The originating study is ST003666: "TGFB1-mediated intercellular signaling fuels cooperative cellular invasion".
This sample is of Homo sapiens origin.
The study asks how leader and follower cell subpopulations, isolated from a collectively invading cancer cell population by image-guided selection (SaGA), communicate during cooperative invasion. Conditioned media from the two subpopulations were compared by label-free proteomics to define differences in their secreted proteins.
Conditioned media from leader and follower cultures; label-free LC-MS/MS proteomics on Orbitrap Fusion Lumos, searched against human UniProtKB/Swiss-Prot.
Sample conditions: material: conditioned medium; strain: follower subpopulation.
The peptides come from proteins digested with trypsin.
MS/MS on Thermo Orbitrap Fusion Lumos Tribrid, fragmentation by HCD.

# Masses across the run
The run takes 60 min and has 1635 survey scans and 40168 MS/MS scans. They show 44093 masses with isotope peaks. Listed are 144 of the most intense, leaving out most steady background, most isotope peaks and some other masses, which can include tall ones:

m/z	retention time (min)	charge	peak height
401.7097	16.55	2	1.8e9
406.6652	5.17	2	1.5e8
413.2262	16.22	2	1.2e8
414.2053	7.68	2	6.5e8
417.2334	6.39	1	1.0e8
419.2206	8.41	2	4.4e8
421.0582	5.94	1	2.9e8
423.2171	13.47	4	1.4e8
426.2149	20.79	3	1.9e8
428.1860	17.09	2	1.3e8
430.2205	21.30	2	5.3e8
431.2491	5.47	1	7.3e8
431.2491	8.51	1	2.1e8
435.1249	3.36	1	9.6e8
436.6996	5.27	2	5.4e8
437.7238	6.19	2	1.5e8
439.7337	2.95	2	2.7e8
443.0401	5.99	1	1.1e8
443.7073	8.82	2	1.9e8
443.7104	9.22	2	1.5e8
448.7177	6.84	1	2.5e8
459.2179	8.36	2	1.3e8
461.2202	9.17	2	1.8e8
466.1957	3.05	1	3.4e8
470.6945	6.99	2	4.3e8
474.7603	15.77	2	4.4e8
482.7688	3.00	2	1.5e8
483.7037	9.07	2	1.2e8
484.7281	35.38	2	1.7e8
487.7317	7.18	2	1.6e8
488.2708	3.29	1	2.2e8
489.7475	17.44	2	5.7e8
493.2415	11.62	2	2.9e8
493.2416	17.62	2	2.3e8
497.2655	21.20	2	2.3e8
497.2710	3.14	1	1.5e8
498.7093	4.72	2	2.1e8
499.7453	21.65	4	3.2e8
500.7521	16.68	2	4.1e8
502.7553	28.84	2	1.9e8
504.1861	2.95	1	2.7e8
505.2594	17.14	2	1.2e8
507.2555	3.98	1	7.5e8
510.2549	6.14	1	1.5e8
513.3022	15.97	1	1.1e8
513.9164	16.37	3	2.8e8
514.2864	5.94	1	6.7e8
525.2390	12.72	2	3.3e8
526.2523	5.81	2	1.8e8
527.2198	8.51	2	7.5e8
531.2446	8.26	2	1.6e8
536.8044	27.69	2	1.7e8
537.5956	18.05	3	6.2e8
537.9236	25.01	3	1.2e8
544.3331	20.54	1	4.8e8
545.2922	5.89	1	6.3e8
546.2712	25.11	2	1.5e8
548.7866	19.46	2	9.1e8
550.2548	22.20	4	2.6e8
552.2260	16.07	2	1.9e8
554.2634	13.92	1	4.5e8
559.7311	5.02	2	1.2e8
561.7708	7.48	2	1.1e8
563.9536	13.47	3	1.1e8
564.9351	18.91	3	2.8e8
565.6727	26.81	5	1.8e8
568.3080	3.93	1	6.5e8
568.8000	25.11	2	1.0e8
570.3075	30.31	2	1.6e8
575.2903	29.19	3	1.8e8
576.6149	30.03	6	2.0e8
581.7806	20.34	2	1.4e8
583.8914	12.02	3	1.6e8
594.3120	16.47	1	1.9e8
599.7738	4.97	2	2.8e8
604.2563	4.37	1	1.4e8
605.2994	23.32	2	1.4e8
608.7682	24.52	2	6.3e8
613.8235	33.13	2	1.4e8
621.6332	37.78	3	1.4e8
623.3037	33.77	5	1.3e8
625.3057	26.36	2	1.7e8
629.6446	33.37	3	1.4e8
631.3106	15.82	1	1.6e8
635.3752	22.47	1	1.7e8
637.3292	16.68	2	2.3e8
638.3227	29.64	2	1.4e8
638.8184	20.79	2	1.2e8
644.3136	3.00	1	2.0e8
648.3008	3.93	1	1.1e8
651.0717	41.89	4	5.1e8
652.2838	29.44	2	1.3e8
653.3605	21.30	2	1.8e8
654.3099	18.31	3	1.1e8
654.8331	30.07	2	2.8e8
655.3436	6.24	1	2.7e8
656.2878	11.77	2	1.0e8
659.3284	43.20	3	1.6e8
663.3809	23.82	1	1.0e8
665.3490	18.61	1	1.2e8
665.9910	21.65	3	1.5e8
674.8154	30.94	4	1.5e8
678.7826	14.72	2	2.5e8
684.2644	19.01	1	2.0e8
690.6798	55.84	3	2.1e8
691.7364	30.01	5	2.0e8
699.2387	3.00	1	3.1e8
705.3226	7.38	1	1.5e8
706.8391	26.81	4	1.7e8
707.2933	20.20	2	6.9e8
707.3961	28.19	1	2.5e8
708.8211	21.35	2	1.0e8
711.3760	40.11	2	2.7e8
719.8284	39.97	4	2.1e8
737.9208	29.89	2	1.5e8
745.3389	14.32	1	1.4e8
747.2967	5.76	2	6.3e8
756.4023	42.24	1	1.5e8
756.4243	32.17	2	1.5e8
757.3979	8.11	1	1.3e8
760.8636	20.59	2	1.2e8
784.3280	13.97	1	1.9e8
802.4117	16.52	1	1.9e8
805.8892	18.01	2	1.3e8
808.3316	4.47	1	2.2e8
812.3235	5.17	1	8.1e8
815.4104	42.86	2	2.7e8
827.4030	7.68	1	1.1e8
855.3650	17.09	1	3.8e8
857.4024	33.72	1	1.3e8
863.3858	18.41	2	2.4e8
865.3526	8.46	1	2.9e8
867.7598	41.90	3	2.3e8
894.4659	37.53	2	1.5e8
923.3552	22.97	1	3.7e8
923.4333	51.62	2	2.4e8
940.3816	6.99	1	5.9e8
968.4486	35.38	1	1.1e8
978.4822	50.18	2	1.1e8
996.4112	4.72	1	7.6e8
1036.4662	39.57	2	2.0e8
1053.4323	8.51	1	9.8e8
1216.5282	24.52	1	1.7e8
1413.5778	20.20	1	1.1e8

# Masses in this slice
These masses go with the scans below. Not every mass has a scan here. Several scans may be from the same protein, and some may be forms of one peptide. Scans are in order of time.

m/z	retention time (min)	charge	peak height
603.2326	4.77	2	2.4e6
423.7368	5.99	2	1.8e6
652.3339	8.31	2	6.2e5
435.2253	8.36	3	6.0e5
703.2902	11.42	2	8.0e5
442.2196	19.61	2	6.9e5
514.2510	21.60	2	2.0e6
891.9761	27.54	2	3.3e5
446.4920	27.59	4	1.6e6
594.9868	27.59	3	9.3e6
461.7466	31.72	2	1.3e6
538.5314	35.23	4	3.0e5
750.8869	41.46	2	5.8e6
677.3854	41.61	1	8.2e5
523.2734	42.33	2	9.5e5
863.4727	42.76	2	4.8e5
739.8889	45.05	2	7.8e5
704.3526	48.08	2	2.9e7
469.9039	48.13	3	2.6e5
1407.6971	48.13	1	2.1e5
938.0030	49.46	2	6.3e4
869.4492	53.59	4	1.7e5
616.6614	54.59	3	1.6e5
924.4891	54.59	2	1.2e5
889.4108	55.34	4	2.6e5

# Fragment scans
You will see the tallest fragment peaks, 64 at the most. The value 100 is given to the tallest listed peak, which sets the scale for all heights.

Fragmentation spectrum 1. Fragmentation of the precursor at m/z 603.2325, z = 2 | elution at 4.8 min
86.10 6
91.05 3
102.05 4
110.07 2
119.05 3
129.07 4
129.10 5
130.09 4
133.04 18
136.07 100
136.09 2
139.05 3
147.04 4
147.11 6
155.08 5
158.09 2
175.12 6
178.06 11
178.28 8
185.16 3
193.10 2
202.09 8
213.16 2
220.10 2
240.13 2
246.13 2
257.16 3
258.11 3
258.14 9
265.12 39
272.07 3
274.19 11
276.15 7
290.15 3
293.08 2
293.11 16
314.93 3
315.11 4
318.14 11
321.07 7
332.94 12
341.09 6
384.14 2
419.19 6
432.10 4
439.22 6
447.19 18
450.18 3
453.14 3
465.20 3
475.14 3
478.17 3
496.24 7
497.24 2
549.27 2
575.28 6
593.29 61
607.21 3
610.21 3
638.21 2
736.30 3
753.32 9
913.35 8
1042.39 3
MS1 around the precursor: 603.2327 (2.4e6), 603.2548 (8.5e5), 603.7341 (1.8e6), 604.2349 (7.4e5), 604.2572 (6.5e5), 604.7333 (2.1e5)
Rank 1: YEC[Carbamidomethyl]C[Carbamidomethyl]PGYEK
ID confidence: confident, 99%
Interpreted peaks: y1+ 147.11 | y2+ 276.15 | y3+ 439.22 | y4+ 496.24 | y5+ 593.29 | y6+ 753.32 | y7+ 913.35 | y8+ 1042.39 | b2+ 293.11 | b3+ 453.14 | y1-H2O+ 129.10 | y1-NH3+ 130.09 | y2-H2O+ 258.14 | y5-H2O+ 575.28 | y6-NH3+ 736.30 | a2+ 265.12 | internal PG 155.08 | internal C[Carbamidomethyl]PG 315.11 | internal PGY 318.14 | internal C[Carbamidomethyl]C[Carbamidomethyl] 321.07 | internal PGYE 447.19 | internal C[Carbamidomethyl]C[Carbamidomethyl]PG 475.14 | internal C[Carbamidomethyl]PGY 478.17 | immonium E 102.05 | immonium C(cam) 133.04 | immonium Y 136.07

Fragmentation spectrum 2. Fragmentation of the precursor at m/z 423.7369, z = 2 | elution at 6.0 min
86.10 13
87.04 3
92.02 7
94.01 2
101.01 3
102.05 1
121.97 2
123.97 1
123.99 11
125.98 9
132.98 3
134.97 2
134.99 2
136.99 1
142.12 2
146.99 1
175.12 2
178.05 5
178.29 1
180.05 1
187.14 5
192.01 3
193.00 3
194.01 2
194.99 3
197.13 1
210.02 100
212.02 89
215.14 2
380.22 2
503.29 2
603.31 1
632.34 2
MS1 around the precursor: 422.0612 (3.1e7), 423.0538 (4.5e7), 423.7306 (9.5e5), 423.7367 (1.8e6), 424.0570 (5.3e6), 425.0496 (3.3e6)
Rank 1: LTETLNR
ID confidence: tentative, 40%
Runners-up: something else (tentative, 60%)
Interpreted peaks: y1+ 175.12 | y4+ 503.29 | y5+ 632.34 | b2+ 215.14 | b2-H2O+ 197.13 | a2+ 187.14 | immonium L/I 86.10 | immonium E 102.05

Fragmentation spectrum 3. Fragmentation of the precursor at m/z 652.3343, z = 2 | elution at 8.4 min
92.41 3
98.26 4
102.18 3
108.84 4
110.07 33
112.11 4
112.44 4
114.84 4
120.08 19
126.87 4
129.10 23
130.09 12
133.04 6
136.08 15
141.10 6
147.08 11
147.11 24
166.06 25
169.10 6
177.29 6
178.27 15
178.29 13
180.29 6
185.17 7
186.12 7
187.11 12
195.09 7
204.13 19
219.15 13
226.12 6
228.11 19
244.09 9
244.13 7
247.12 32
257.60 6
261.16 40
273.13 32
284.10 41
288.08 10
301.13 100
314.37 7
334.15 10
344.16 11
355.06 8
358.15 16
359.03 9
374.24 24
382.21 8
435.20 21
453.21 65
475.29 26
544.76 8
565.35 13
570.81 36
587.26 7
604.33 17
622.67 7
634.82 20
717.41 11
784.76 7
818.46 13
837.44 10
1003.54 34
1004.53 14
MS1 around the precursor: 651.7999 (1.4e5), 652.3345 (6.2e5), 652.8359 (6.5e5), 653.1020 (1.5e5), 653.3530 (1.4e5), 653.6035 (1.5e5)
Rank 1: YHGQTLETLGGK
ID confidence: confident, 99%
Interpreted peaks: y1+ 147.11 | y2+ 204.13 | y3+ 261.16 | y4+ 374.24 | y5+ 475.29 | y6+ 604.33 | y7+ 717.41 | y8+ 818.46 | y10+ 1003.54 | y11++ 570.81 | b2+ 301.13 | b3+ 358.15 | b5+ 587.26 | y1-H2O+ 129.10 | y1-NH3+ 130.09 | y2-H2O+ 186.12 | y2-NH3+ 187.11 | y3-NH3+ 244.13 | a2+ 273.13 | internal HG 195.09 | immonium H 110.07 | immonium Y 136.08

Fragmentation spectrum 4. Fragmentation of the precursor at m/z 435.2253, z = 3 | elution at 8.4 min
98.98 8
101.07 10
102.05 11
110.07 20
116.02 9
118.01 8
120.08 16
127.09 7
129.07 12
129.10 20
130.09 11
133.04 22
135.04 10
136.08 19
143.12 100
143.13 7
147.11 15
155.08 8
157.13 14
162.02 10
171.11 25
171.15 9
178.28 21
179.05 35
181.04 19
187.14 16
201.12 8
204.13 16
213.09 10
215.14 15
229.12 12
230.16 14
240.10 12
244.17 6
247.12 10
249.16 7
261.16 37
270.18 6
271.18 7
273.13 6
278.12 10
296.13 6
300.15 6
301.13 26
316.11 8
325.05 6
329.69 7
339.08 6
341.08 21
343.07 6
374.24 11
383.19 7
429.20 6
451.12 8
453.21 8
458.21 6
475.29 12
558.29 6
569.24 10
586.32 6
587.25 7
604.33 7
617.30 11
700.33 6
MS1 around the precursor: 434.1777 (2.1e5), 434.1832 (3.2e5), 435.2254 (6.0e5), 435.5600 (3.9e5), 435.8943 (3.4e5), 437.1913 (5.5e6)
The same neutral mass as scan 3, in a different charge state and at about the same time. Recurring here: scan 3's b2+, b5+, y1+, y2+, y3+, y4+, y5+ and y6+.
Rank 1: YHGQTLETLGGK
ID confidence: confident, 99%
Interpreted peaks: y1+ 147.11 | y2+ 204.13 | y3+ 261.16 | y4+ 374.24 | y5+ 475.29 | y6+ 604.33 | b2+ 301.13 | b5+ 587.25 | b6+ 700.33 | y1-H2O+ 129.10 | y1-NH3+ 130.09 | y6-H2O+ 586.32 | b5-H2O+ 569.24 | a2+ 273.13 | immonium Q 101.07 | immonium E 102.05 | immonium H 110.07 | immonium Y 136.08

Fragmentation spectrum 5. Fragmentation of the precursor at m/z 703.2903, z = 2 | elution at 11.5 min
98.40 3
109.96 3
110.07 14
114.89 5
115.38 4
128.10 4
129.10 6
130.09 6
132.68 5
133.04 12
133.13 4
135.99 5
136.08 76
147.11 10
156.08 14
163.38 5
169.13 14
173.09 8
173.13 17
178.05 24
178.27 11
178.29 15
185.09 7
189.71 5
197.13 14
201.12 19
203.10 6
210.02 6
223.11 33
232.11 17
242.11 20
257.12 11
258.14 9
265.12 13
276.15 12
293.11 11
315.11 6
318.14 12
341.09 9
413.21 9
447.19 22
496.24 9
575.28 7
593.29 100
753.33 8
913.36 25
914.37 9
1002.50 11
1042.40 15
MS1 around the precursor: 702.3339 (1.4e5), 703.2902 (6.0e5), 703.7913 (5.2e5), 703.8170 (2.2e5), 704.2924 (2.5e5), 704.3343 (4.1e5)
Against scan 1, the neutral mass is about 200.12 Da heavier. The peaks in common include that scan's y1+, y2+, y4+, y5+, y6+, y7+ and y8+.
Rank 1: ISYEC[Carbamidomethyl]C[Carbamidomethyl]PGYEK
ID confidence: confident, 99%
Interpreted peaks: y1+ 147.11 | y2+ 276.15 | y4+ 496.24 | y5+ 593.29 | y6+ 753.33 | y7+ 913.36 | y8+ 1042.40 | b2+ 201.12 | y1-H2O+ 129.10 | y1-NH3+ 130.09 | y2-H2O+ 258.14 | y5-H2O+ 575.28 | a2+ 173.13 | internal YE-CO 265.12 | internal YE 293.11 | internal C[Carbamidomethyl]PG 315.11 | internal PGY 318.14 | internal PGYE 447.19 | immonium C(cam) 133.04 | immonium Y 136.08

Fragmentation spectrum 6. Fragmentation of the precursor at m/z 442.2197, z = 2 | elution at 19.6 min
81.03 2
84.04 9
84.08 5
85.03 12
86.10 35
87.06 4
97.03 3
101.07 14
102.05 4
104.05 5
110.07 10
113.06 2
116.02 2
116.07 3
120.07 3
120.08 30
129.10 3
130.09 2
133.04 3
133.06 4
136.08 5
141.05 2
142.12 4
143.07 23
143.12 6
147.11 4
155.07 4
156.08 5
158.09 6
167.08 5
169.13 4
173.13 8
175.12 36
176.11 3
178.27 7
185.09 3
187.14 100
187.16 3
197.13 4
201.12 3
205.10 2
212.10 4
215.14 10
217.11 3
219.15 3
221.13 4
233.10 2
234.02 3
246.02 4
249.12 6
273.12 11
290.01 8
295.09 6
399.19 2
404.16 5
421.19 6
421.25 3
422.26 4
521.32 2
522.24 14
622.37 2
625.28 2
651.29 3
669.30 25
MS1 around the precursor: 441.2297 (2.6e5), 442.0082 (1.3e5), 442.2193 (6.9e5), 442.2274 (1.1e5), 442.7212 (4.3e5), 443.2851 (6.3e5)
Rank 1: TLFTMDR
ID confidence: fairly confident, 95%
Interpreted peaks: y1+ 175.12 | y3+ 421.19 | y4+ 522.24 | y5+ 669.30 | b2+ 215.14 | y1-NH3+ 158.09 | y2-NH3+ 273.12 | y3-NH3+ 404.16 | y5-H2O+ 651.29 | b2-H2O+ 197.13 | a2+ 187.14 | internal TM-CO 205.10 | internal FT-CO 221.13 | internal TM 233.10 | internal FT 249.12 | immonium L/I 86.10 | immonium M 104.05 | immonium F 120.08

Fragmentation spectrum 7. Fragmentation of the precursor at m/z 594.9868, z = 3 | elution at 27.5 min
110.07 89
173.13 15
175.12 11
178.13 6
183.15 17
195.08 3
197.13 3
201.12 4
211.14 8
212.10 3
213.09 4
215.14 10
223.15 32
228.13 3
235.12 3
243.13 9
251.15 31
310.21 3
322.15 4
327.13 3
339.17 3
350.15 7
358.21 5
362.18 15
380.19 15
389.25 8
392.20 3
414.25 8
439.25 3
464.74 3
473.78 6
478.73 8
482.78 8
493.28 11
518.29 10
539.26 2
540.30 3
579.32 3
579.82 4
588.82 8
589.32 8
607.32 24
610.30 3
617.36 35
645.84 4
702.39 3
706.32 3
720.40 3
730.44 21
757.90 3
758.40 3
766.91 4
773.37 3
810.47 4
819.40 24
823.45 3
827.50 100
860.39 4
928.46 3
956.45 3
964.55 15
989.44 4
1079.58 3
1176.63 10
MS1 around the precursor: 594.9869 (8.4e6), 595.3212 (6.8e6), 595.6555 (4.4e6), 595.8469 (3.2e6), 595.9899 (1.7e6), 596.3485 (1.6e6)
Rank 1: HLEINPDHPIVETLR
ID confidence: confident, 99%
Interpreted peaks: y1+ 175.12 | y3+ 389.25 | y4+ 518.29 | y5+ 617.36 | y6+ 730.44 | y7+ 827.50 | y7++ 414.25 | y8+ 964.55 | y8++ 482.78 | y9+ 1079.58 | y9++ 540.30 | y10+ 1176.63 | y10++ 588.82 | y11++ 645.84 | y12++ 702.39 | y13++ 766.91 | y14++ 823.45 | b2+ 251.15 | b3+ 380.19 | b4+ 493.28 | b5+ 607.32 | b7+ 819.40 | b8+ 956.45 | b8++ 478.73 | y7-NH3+ 810.47 | y8-H2O++ 473.78 | y10-H2O++ 579.82 | y13-H2O++ 757.90 | b3-H2O+ 362.18 | a2+ 223.15 | a5+ 579.32 | a8+ 928.46 | internal PI-CO 183.15 | internal TL-H2O 197.13 | internal PI 211.14 | internal NP 212.10 | internal PD 213.09 | internal TL 215.14 | internal IN 228.13 | internal HP 235.12 | internal LE 243.13 | internal PIV 310.21 | internal NPD 327.13 | internal PDH 350.15 | internal PIVE 439.25 | immonium H 110.07 | y10++ isotope 589.32 | y13-H2O++ isotope 758.40

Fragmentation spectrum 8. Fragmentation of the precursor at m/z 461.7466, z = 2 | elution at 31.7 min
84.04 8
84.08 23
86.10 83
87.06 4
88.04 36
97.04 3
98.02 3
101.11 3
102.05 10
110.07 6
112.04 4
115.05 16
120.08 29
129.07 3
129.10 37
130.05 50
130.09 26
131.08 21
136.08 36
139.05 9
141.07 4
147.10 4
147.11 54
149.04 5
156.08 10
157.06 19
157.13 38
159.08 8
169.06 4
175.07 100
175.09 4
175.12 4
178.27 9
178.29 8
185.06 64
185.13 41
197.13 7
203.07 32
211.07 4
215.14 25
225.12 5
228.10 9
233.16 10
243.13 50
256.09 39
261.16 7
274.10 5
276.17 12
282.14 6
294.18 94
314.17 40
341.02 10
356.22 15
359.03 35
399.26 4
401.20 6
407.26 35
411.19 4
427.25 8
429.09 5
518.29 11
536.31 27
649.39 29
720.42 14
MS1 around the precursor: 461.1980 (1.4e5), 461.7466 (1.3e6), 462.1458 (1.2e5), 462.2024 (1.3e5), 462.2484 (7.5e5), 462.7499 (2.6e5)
Rank 1: DSALEIFK
ID confidence: confident, 99%
Interpreted peaks: y1+ 147.11 | y2+ 294.18 | y3+ 407.26 | y4+ 536.31 | y5+ 649.39 | y6+ 720.42 | b2+ 203.07 | b3+ 274.10 | y1-H2O+ 129.10 | y1-NH3+ 130.09 | y2-H2O+ 276.17 | y4-H2O+ 518.29 | b2-H2O+ 185.06 | b3-H2O+ 256.09 | a1+ 88.04 | a2+ 175.07 | internal SA-CO 131.08 | internal SA-H2O 141.07 | internal AL-CO 157.13 | internal SA 159.08 | internal AL 185.13 | internal LE-CO 215.14 | internal LE-H2O 225.12 | internal IF-CO 233.16 | internal LE 243.13 | internal IF 261.16 | internal ALE 314.17 | internal LEI 356.22 | internal SALE 401.20 | internal ALEI 427.25 | immonium E-H2O 84.04 | immonium K-NH3 84.08 | immonium L/I 86.10 | immonium K 101.11 | immonium E 102.05 | immonium F 120.08

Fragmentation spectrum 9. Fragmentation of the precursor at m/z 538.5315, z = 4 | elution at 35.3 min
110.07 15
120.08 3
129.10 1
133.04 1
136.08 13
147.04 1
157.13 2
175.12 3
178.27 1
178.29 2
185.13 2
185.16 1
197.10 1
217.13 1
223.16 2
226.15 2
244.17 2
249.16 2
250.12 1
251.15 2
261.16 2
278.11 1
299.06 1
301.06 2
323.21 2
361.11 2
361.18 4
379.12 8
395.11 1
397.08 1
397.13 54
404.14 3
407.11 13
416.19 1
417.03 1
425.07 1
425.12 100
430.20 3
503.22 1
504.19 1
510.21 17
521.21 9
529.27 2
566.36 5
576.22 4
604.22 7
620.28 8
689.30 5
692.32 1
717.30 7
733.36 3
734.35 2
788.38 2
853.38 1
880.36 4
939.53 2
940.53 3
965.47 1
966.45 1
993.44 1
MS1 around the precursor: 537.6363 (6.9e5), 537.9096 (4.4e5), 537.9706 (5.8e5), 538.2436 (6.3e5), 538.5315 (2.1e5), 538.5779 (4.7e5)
Rank 1: unknown

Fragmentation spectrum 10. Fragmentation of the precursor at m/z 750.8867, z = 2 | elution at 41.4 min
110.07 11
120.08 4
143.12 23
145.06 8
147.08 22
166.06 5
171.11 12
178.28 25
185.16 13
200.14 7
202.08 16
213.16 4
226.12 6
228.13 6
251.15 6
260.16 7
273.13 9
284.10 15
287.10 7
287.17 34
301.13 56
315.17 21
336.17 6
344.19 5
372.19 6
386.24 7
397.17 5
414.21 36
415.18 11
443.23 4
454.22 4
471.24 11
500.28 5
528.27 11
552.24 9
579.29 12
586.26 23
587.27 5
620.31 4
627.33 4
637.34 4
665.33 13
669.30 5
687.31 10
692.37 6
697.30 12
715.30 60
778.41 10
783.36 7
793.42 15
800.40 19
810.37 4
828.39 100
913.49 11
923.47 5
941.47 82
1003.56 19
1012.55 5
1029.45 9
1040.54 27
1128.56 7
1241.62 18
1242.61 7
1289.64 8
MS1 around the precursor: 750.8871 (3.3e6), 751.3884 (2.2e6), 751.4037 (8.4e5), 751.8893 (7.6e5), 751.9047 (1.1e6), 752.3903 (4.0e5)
Rank 1: YHIGDEILVSGGIGA
ID confidence: confident, 99%
Interpreted peaks: y2+ 147.08 | y3+ 260.16 | b2+ 301.13 | b3+ 414.21 | b4+ 471.24 | b5+ 586.26 | b6+ 715.30 | b7+ 828.39 | b8+ 941.47 | b9+ 1040.54 | b12+ 1241.62 | y6-H2O+ 443.23 | y11-H2O+ 1012.55 | b6-H2O+ 697.30 | b7-H2O+ 810.37 | b8-H2O+ 923.47 | a2+ 273.13 | a6+ 687.31 | a7+ 800.40 | internal IG-CO 143.12 | internal SG 145.06 | internal IG 171.11 | internal SGG 202.08 | internal GGI 228.13 | internal HI 251.15 | internal SGGI 315.17 | internal IGDE 415.18 | immonium H 110.07

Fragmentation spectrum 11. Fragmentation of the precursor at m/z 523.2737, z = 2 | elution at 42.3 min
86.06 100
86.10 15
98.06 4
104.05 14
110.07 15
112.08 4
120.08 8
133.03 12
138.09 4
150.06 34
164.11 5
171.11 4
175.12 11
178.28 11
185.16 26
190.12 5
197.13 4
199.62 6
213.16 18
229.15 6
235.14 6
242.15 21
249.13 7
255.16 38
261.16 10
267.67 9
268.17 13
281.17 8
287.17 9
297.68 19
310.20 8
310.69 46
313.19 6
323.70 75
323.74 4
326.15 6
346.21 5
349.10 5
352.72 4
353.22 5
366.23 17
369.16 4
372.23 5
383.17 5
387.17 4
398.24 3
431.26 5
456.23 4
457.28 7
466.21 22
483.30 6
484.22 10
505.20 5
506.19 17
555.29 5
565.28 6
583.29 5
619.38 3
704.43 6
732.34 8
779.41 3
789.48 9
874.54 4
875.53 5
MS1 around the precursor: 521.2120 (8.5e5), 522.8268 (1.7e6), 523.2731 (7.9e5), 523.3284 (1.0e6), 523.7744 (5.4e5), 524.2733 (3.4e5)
Rank 1: VLTPPMGTVM
ID confidence: leaning, 65%
Runners-up: something else (doubtful, 35%)
Interpreted peaks: y1+ 150.06 | y2+ 249.13 | y7+ 732.34 | b2+ 213.16 | b8-H2O+ 779.41 | a2+ 185.16 | immonium L/I 86.10 | immonium M 104.05

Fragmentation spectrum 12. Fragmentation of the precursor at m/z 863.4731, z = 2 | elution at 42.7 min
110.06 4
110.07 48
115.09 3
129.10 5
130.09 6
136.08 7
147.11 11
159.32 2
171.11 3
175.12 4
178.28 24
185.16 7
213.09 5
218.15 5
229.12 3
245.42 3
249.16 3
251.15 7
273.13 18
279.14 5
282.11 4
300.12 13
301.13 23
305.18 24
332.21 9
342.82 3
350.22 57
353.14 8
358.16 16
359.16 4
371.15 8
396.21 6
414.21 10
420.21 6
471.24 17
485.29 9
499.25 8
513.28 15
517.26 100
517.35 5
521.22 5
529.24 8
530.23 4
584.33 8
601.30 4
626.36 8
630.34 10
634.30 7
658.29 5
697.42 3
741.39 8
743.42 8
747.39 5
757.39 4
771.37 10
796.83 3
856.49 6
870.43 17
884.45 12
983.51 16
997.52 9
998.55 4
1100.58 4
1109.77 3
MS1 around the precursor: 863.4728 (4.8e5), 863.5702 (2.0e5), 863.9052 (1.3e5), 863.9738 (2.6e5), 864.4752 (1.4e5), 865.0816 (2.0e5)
Rank 1: VIHYIDELLIPDSAK
ID confidence: confident, 99%
Interpreted peaks: y1+ 147.11 | y2+ 218.15 | y3+ 305.18 | y4+ 420.21 | y5+ 517.26 | y6+ 630.34 | y7+ 743.42 | y10+ 1100.58 | y13++ 757.39 | b3+ 350.22 | b4+ 513.28 | b5+ 626.36 | b6+ 741.39 | b7+ 870.43 | b8+ 983.51 | y1-H2O+ 129.10 | y1-NH3+ 130.09 | y5-H2O+ 499.25 | b3-H2O+ 332.21 | a2+ 185.16 | a4+ 485.29 | internal PD 213.09 | internal ID 229.12 | internal IH 251.15 | internal HY-CO 273.13 | internal PDS-H2O 282.11 | internal PDS 300.12 | internal HY 301.13 | internal IDE 358.16 | internal PDSA 371.15 | internal IHY 414.21 | internal IDEL 471.24 | internal YIDE 521.22 | internal HYID 529.24 | immonium H 110.07 | immonium Y 136.08

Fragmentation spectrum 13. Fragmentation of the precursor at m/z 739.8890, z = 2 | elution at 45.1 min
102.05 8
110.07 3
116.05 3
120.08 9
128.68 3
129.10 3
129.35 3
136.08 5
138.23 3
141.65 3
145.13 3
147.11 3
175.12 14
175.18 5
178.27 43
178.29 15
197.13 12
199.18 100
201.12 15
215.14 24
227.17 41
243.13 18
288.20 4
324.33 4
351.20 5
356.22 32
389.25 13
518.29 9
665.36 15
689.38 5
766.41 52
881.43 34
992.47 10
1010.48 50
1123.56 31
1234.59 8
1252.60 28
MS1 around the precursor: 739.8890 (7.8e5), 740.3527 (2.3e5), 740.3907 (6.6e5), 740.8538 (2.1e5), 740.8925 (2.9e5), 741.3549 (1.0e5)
Rank 1: IIEIEDTFETLR
ID confidence: confident, 99%
Interpreted peaks: y1+ 175.12 | y2+ 288.20 | y3+ 389.25 | y4+ 518.29 | y5+ 665.36 | y6+ 766.41 | y7+ 881.43 | y8+ 1010.48 | y9+ 1123.56 | y10+ 1252.60 | b2+ 227.17 | b3+ 356.22 | y8-H2O+ 992.47 | y10-H2O+ 1234.59 | a2+ 199.18 | internal TL-H2O 197.13 | internal TL 215.14 | internal IE 243.13 | immonium E 102.05 | immonium F 120.08

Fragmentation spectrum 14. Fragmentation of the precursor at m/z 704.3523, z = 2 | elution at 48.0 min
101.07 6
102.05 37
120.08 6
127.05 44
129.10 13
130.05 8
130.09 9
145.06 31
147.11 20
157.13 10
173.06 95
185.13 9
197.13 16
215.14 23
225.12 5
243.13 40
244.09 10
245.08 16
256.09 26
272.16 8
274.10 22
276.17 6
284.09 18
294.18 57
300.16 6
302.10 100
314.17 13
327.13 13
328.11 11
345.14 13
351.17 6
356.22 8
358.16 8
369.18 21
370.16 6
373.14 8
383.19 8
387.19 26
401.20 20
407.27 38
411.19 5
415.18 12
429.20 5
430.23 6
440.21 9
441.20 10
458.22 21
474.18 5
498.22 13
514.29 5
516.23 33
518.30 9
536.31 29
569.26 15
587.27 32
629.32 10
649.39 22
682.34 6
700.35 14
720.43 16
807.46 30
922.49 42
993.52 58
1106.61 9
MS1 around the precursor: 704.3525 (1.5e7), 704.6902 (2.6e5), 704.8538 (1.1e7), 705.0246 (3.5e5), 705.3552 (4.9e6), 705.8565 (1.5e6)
Against scan 8, the neutral mass is about 485.21 Da heavier. Recurring here: scan 8's y1+, y2+, y3+, y4+, y5+ and y6+.
Rank 1: GDELADSALEIFK
ID confidence: confident, 99%
Interpreted peaks: y1+ 147.11 | y2+ 294.18 | y3+ 407.27 | y4+ 536.31 | y5+ 649.39 | y6+ 720.43 | y7+ 807.46 | y8+ 922.49 | y9+ 993.52 | y10+ 1106.61 | b2+ 173.06 | b3+ 302.10 | b4+ 415.18 | y1-H2O+ 129.10 | y1-NH3+ 130.09 | y2-H2O+ 276.17 | y4-H2O+ 518.30 | b3-H2O+ 284.09 | a2+ 145.06 | a3+ 274.10 | a4+ 387.19 | internal LA-CO 157.13 | internal LA 185.13 | internal EL-CO 215.14 | internal EL-H2O 225.12 | internal EL 243.13 | internal DE 245.08 | internal SAL 272.16 | internal LAD 300.16 | internal ELA 314.17 | internal ADSA 345.14 | internal LEI 356.22 | internal DEL 358.16 | internal SALE 401.20 | internal DELA 429.20 | immonium E 102.05 | immonium F 120.08

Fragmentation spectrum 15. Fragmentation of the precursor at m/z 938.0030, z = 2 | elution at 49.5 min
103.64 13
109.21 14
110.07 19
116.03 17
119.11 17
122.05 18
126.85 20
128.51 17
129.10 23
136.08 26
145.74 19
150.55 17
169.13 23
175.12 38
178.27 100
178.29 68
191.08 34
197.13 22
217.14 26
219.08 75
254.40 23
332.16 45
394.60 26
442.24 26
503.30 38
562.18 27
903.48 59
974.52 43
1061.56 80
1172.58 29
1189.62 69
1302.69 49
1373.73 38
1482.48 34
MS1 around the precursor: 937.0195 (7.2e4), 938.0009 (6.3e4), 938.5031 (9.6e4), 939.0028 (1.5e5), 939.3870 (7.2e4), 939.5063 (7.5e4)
Rank 1: SMLVAAIQSAGLTETLNR
ID confidence: confident, 99%
Interpreted peaks: y1+ 175.12 | y4+ 503.30 | y8+ 903.48 | y9+ 974.52 | y10+ 1061.56 | y11+ 1189.62 | y12+ 1302.69 | y13+ 1373.73 | b2+ 219.08 | b3+ 332.16 | y11-NH3+ 1172.58 | a2+ 191.08

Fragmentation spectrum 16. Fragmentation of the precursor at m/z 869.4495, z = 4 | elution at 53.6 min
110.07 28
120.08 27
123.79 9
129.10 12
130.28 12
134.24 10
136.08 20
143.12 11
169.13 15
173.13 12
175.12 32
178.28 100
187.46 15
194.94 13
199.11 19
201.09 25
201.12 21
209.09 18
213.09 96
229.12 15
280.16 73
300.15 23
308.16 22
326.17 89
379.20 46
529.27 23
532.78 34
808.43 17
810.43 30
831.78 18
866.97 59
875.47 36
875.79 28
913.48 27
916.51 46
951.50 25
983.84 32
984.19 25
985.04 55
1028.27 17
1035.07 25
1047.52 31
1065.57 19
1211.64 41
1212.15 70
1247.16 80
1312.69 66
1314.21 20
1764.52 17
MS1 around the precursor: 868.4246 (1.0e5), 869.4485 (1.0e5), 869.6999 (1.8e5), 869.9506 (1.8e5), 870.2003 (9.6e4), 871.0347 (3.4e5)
Rank 1: EPVAEPDIMATN[Ammonia-loss]GVVHVITNVLQPPANRPQER
ID confidence: doubtful, 35%
Runners-up: something else (leaning, 65%)
Interpreted peaks: y1+ 175.12 | y4+ 529.27 | y9++ 532.78 | y14++ 810.43 | y15++ 866.97 | y16++ 916.51 | y17++ 985.04 | y22++ 1211.64 | y23++ 1247.16 | y23+++ 831.78 | y24++ 1312.69 | y24+++ 875.47 | y26+++ 951.50 | y27+++ 983.84 | b3+ 326.17 | y9-NH3+ 1047.52 | b2-H2O+ 209.09 | b3-H2O+ 308.16 | b4-H2O+ 379.20 | a2+ 199.11 | internal AE 201.09 | internal PD 213.09 | internal VAE 300.15 | immonium H 110.07 | y22++ isotope 1212.15

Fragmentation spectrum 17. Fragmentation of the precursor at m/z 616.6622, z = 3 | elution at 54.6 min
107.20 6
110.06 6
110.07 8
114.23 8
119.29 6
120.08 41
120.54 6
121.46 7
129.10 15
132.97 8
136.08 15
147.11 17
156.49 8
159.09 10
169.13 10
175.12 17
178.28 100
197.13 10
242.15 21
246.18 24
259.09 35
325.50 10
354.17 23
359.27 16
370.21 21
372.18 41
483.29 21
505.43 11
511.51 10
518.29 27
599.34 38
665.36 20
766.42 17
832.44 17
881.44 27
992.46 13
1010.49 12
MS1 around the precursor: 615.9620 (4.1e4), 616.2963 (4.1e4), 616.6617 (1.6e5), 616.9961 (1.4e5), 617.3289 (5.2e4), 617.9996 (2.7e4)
Compared with scan 13, this peptide measures about 369.20 Da heavier. The peaks in common include scan 13's y1+, y4+, y5+, y6+, y7+ and y8+.
Rank 1: IQQIIEIEDTFETLR
ID confidence: confident, 99%
Interpreted peaks: y1+ 175.12 | y4+ 518.29 | y5+ 665.36 | y6+ 766.42 | y7+ 881.44 | y8+ 1010.49 | b2+ 242.15 | b3+ 370.21 | b4+ 483.29 | y8-H2O+ 992.46 | internal EIE-H2O 354.17 | internal EIE 372.18 | immonium F 120.08

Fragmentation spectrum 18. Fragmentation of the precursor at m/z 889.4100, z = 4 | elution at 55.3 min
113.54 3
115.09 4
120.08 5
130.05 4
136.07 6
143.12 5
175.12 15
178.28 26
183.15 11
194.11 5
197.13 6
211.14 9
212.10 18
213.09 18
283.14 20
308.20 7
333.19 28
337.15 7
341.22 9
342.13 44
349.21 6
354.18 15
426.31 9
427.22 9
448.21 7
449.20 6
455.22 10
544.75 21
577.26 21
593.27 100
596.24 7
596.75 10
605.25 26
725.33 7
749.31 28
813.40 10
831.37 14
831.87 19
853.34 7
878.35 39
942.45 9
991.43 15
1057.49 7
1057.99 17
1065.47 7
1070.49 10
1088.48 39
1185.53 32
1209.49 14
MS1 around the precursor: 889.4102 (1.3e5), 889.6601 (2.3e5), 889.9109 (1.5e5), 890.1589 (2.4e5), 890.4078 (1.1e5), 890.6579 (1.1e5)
Rank 1: LGLGIDEDEVAAEEPNAAVPDEIPPLEGDEDASR, carrying a sodium ion in place of a proton (+21.982 Da) at an undetermined site
ID confidence: tentative, 40%
Runners-up: something else (tentative, 60%)
Interpreted peaks: y1+ 175.12 | y3+ 333.19 | y4+ 448.21 | y5+ 577.26 | y7+ 749.31 | y8+ 878.35 | y9+ 991.43 | y10+ 1088.48 | y10++ 544.75 | y11+ 1185.53 | y11++ 593.27 | y13++ 725.33 | y15++ 831.37 | y20++ 1057.49 | b4+ 341.22 | b8+ 813.40 | b9+ 942.45 | a2+ 143.12 | internal IP-CO 183.15 | internal VP 197.13 | internal IP 211.14 | internal PN 212.10 | internal PD 213.09 | internal PNA 283.14 | internal IPP 308.20 | internal PNAA 354.18 | y20++ isotope 1057.99

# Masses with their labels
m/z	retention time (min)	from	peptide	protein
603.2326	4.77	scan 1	YEC[Carbamidomethyl]C[Carbamidomethyl]PGYEK	TGFBI
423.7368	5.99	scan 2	LTETLNR (only a guess)	TGFBI, if the peptide is right
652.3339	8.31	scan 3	YHGQTLETLGGK	TGFBI
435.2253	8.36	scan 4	YHGQTLETLGGK	TGFBI
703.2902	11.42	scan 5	ISYEC[Carbamidomethyl]C[Carbamidomethyl]PGYEK	TGFBI
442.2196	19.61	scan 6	TLFTMDR	TGFBI
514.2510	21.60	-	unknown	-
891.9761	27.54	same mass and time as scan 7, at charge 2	HLEINPDHPIVETLR	HSP90AB1
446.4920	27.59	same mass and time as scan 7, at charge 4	HLEINPDHPIVETLR	HSP90AB1
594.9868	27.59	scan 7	HLEINPDHPIVETLR	HSP90AB1
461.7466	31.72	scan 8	DSALEIFK	TGFBI
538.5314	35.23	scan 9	unknown	-
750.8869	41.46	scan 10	YHIGDEILVSGGIGA	TGFBI
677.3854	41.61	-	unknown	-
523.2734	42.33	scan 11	VLTPPMGTVM (uncertain)	TGFBI, if the peptide is right
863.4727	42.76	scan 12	VIHYIDELLIPDSAK	TGFBI
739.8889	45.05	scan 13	IIEIEDTFETLR	TGFBI
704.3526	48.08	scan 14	GDELADSALEIFK	TGFBI
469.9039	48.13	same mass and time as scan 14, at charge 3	GDELADSALEIFK	TGFBI
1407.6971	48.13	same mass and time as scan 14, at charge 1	GDELADSALEIFK	TGFBI
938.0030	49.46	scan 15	SMLVAAIQSAGLTETLNR	TGFBI
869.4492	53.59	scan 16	EPVAEPDIMATN[Ammonia-loss]GVVHVITNVLQPPANRPQER (only a guess)	TGFBI, if the peptide is right
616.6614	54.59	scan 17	IQQIIEIEDTFETLR	TGFBI
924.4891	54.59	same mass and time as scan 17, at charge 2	IQQIIEIEDTFETLR	TGFBI
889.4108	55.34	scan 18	LGLGIDEDEVAAEEPNAAVPDEIPPLEGDEDASR with a sodium ion in place of a proton (+21.982 Da); the site is not settled (only a guess)	HSP90AB1, if the peptide is right

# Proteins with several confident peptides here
- Scans 1, 3, 4, 5, 6, 8, 10, 12, 13, 14, 15 and 17: 11 peptides of Transforming growth factor-beta-induced protein ig-h3 (TGFBI, Q15582). These scans cover residues 80-90, 243-257, 363-377, 450-461, 490-496, 516-533, 571-585 and 643-655 of its 683 residues. Scans 2, 11 and 16 may belong here too.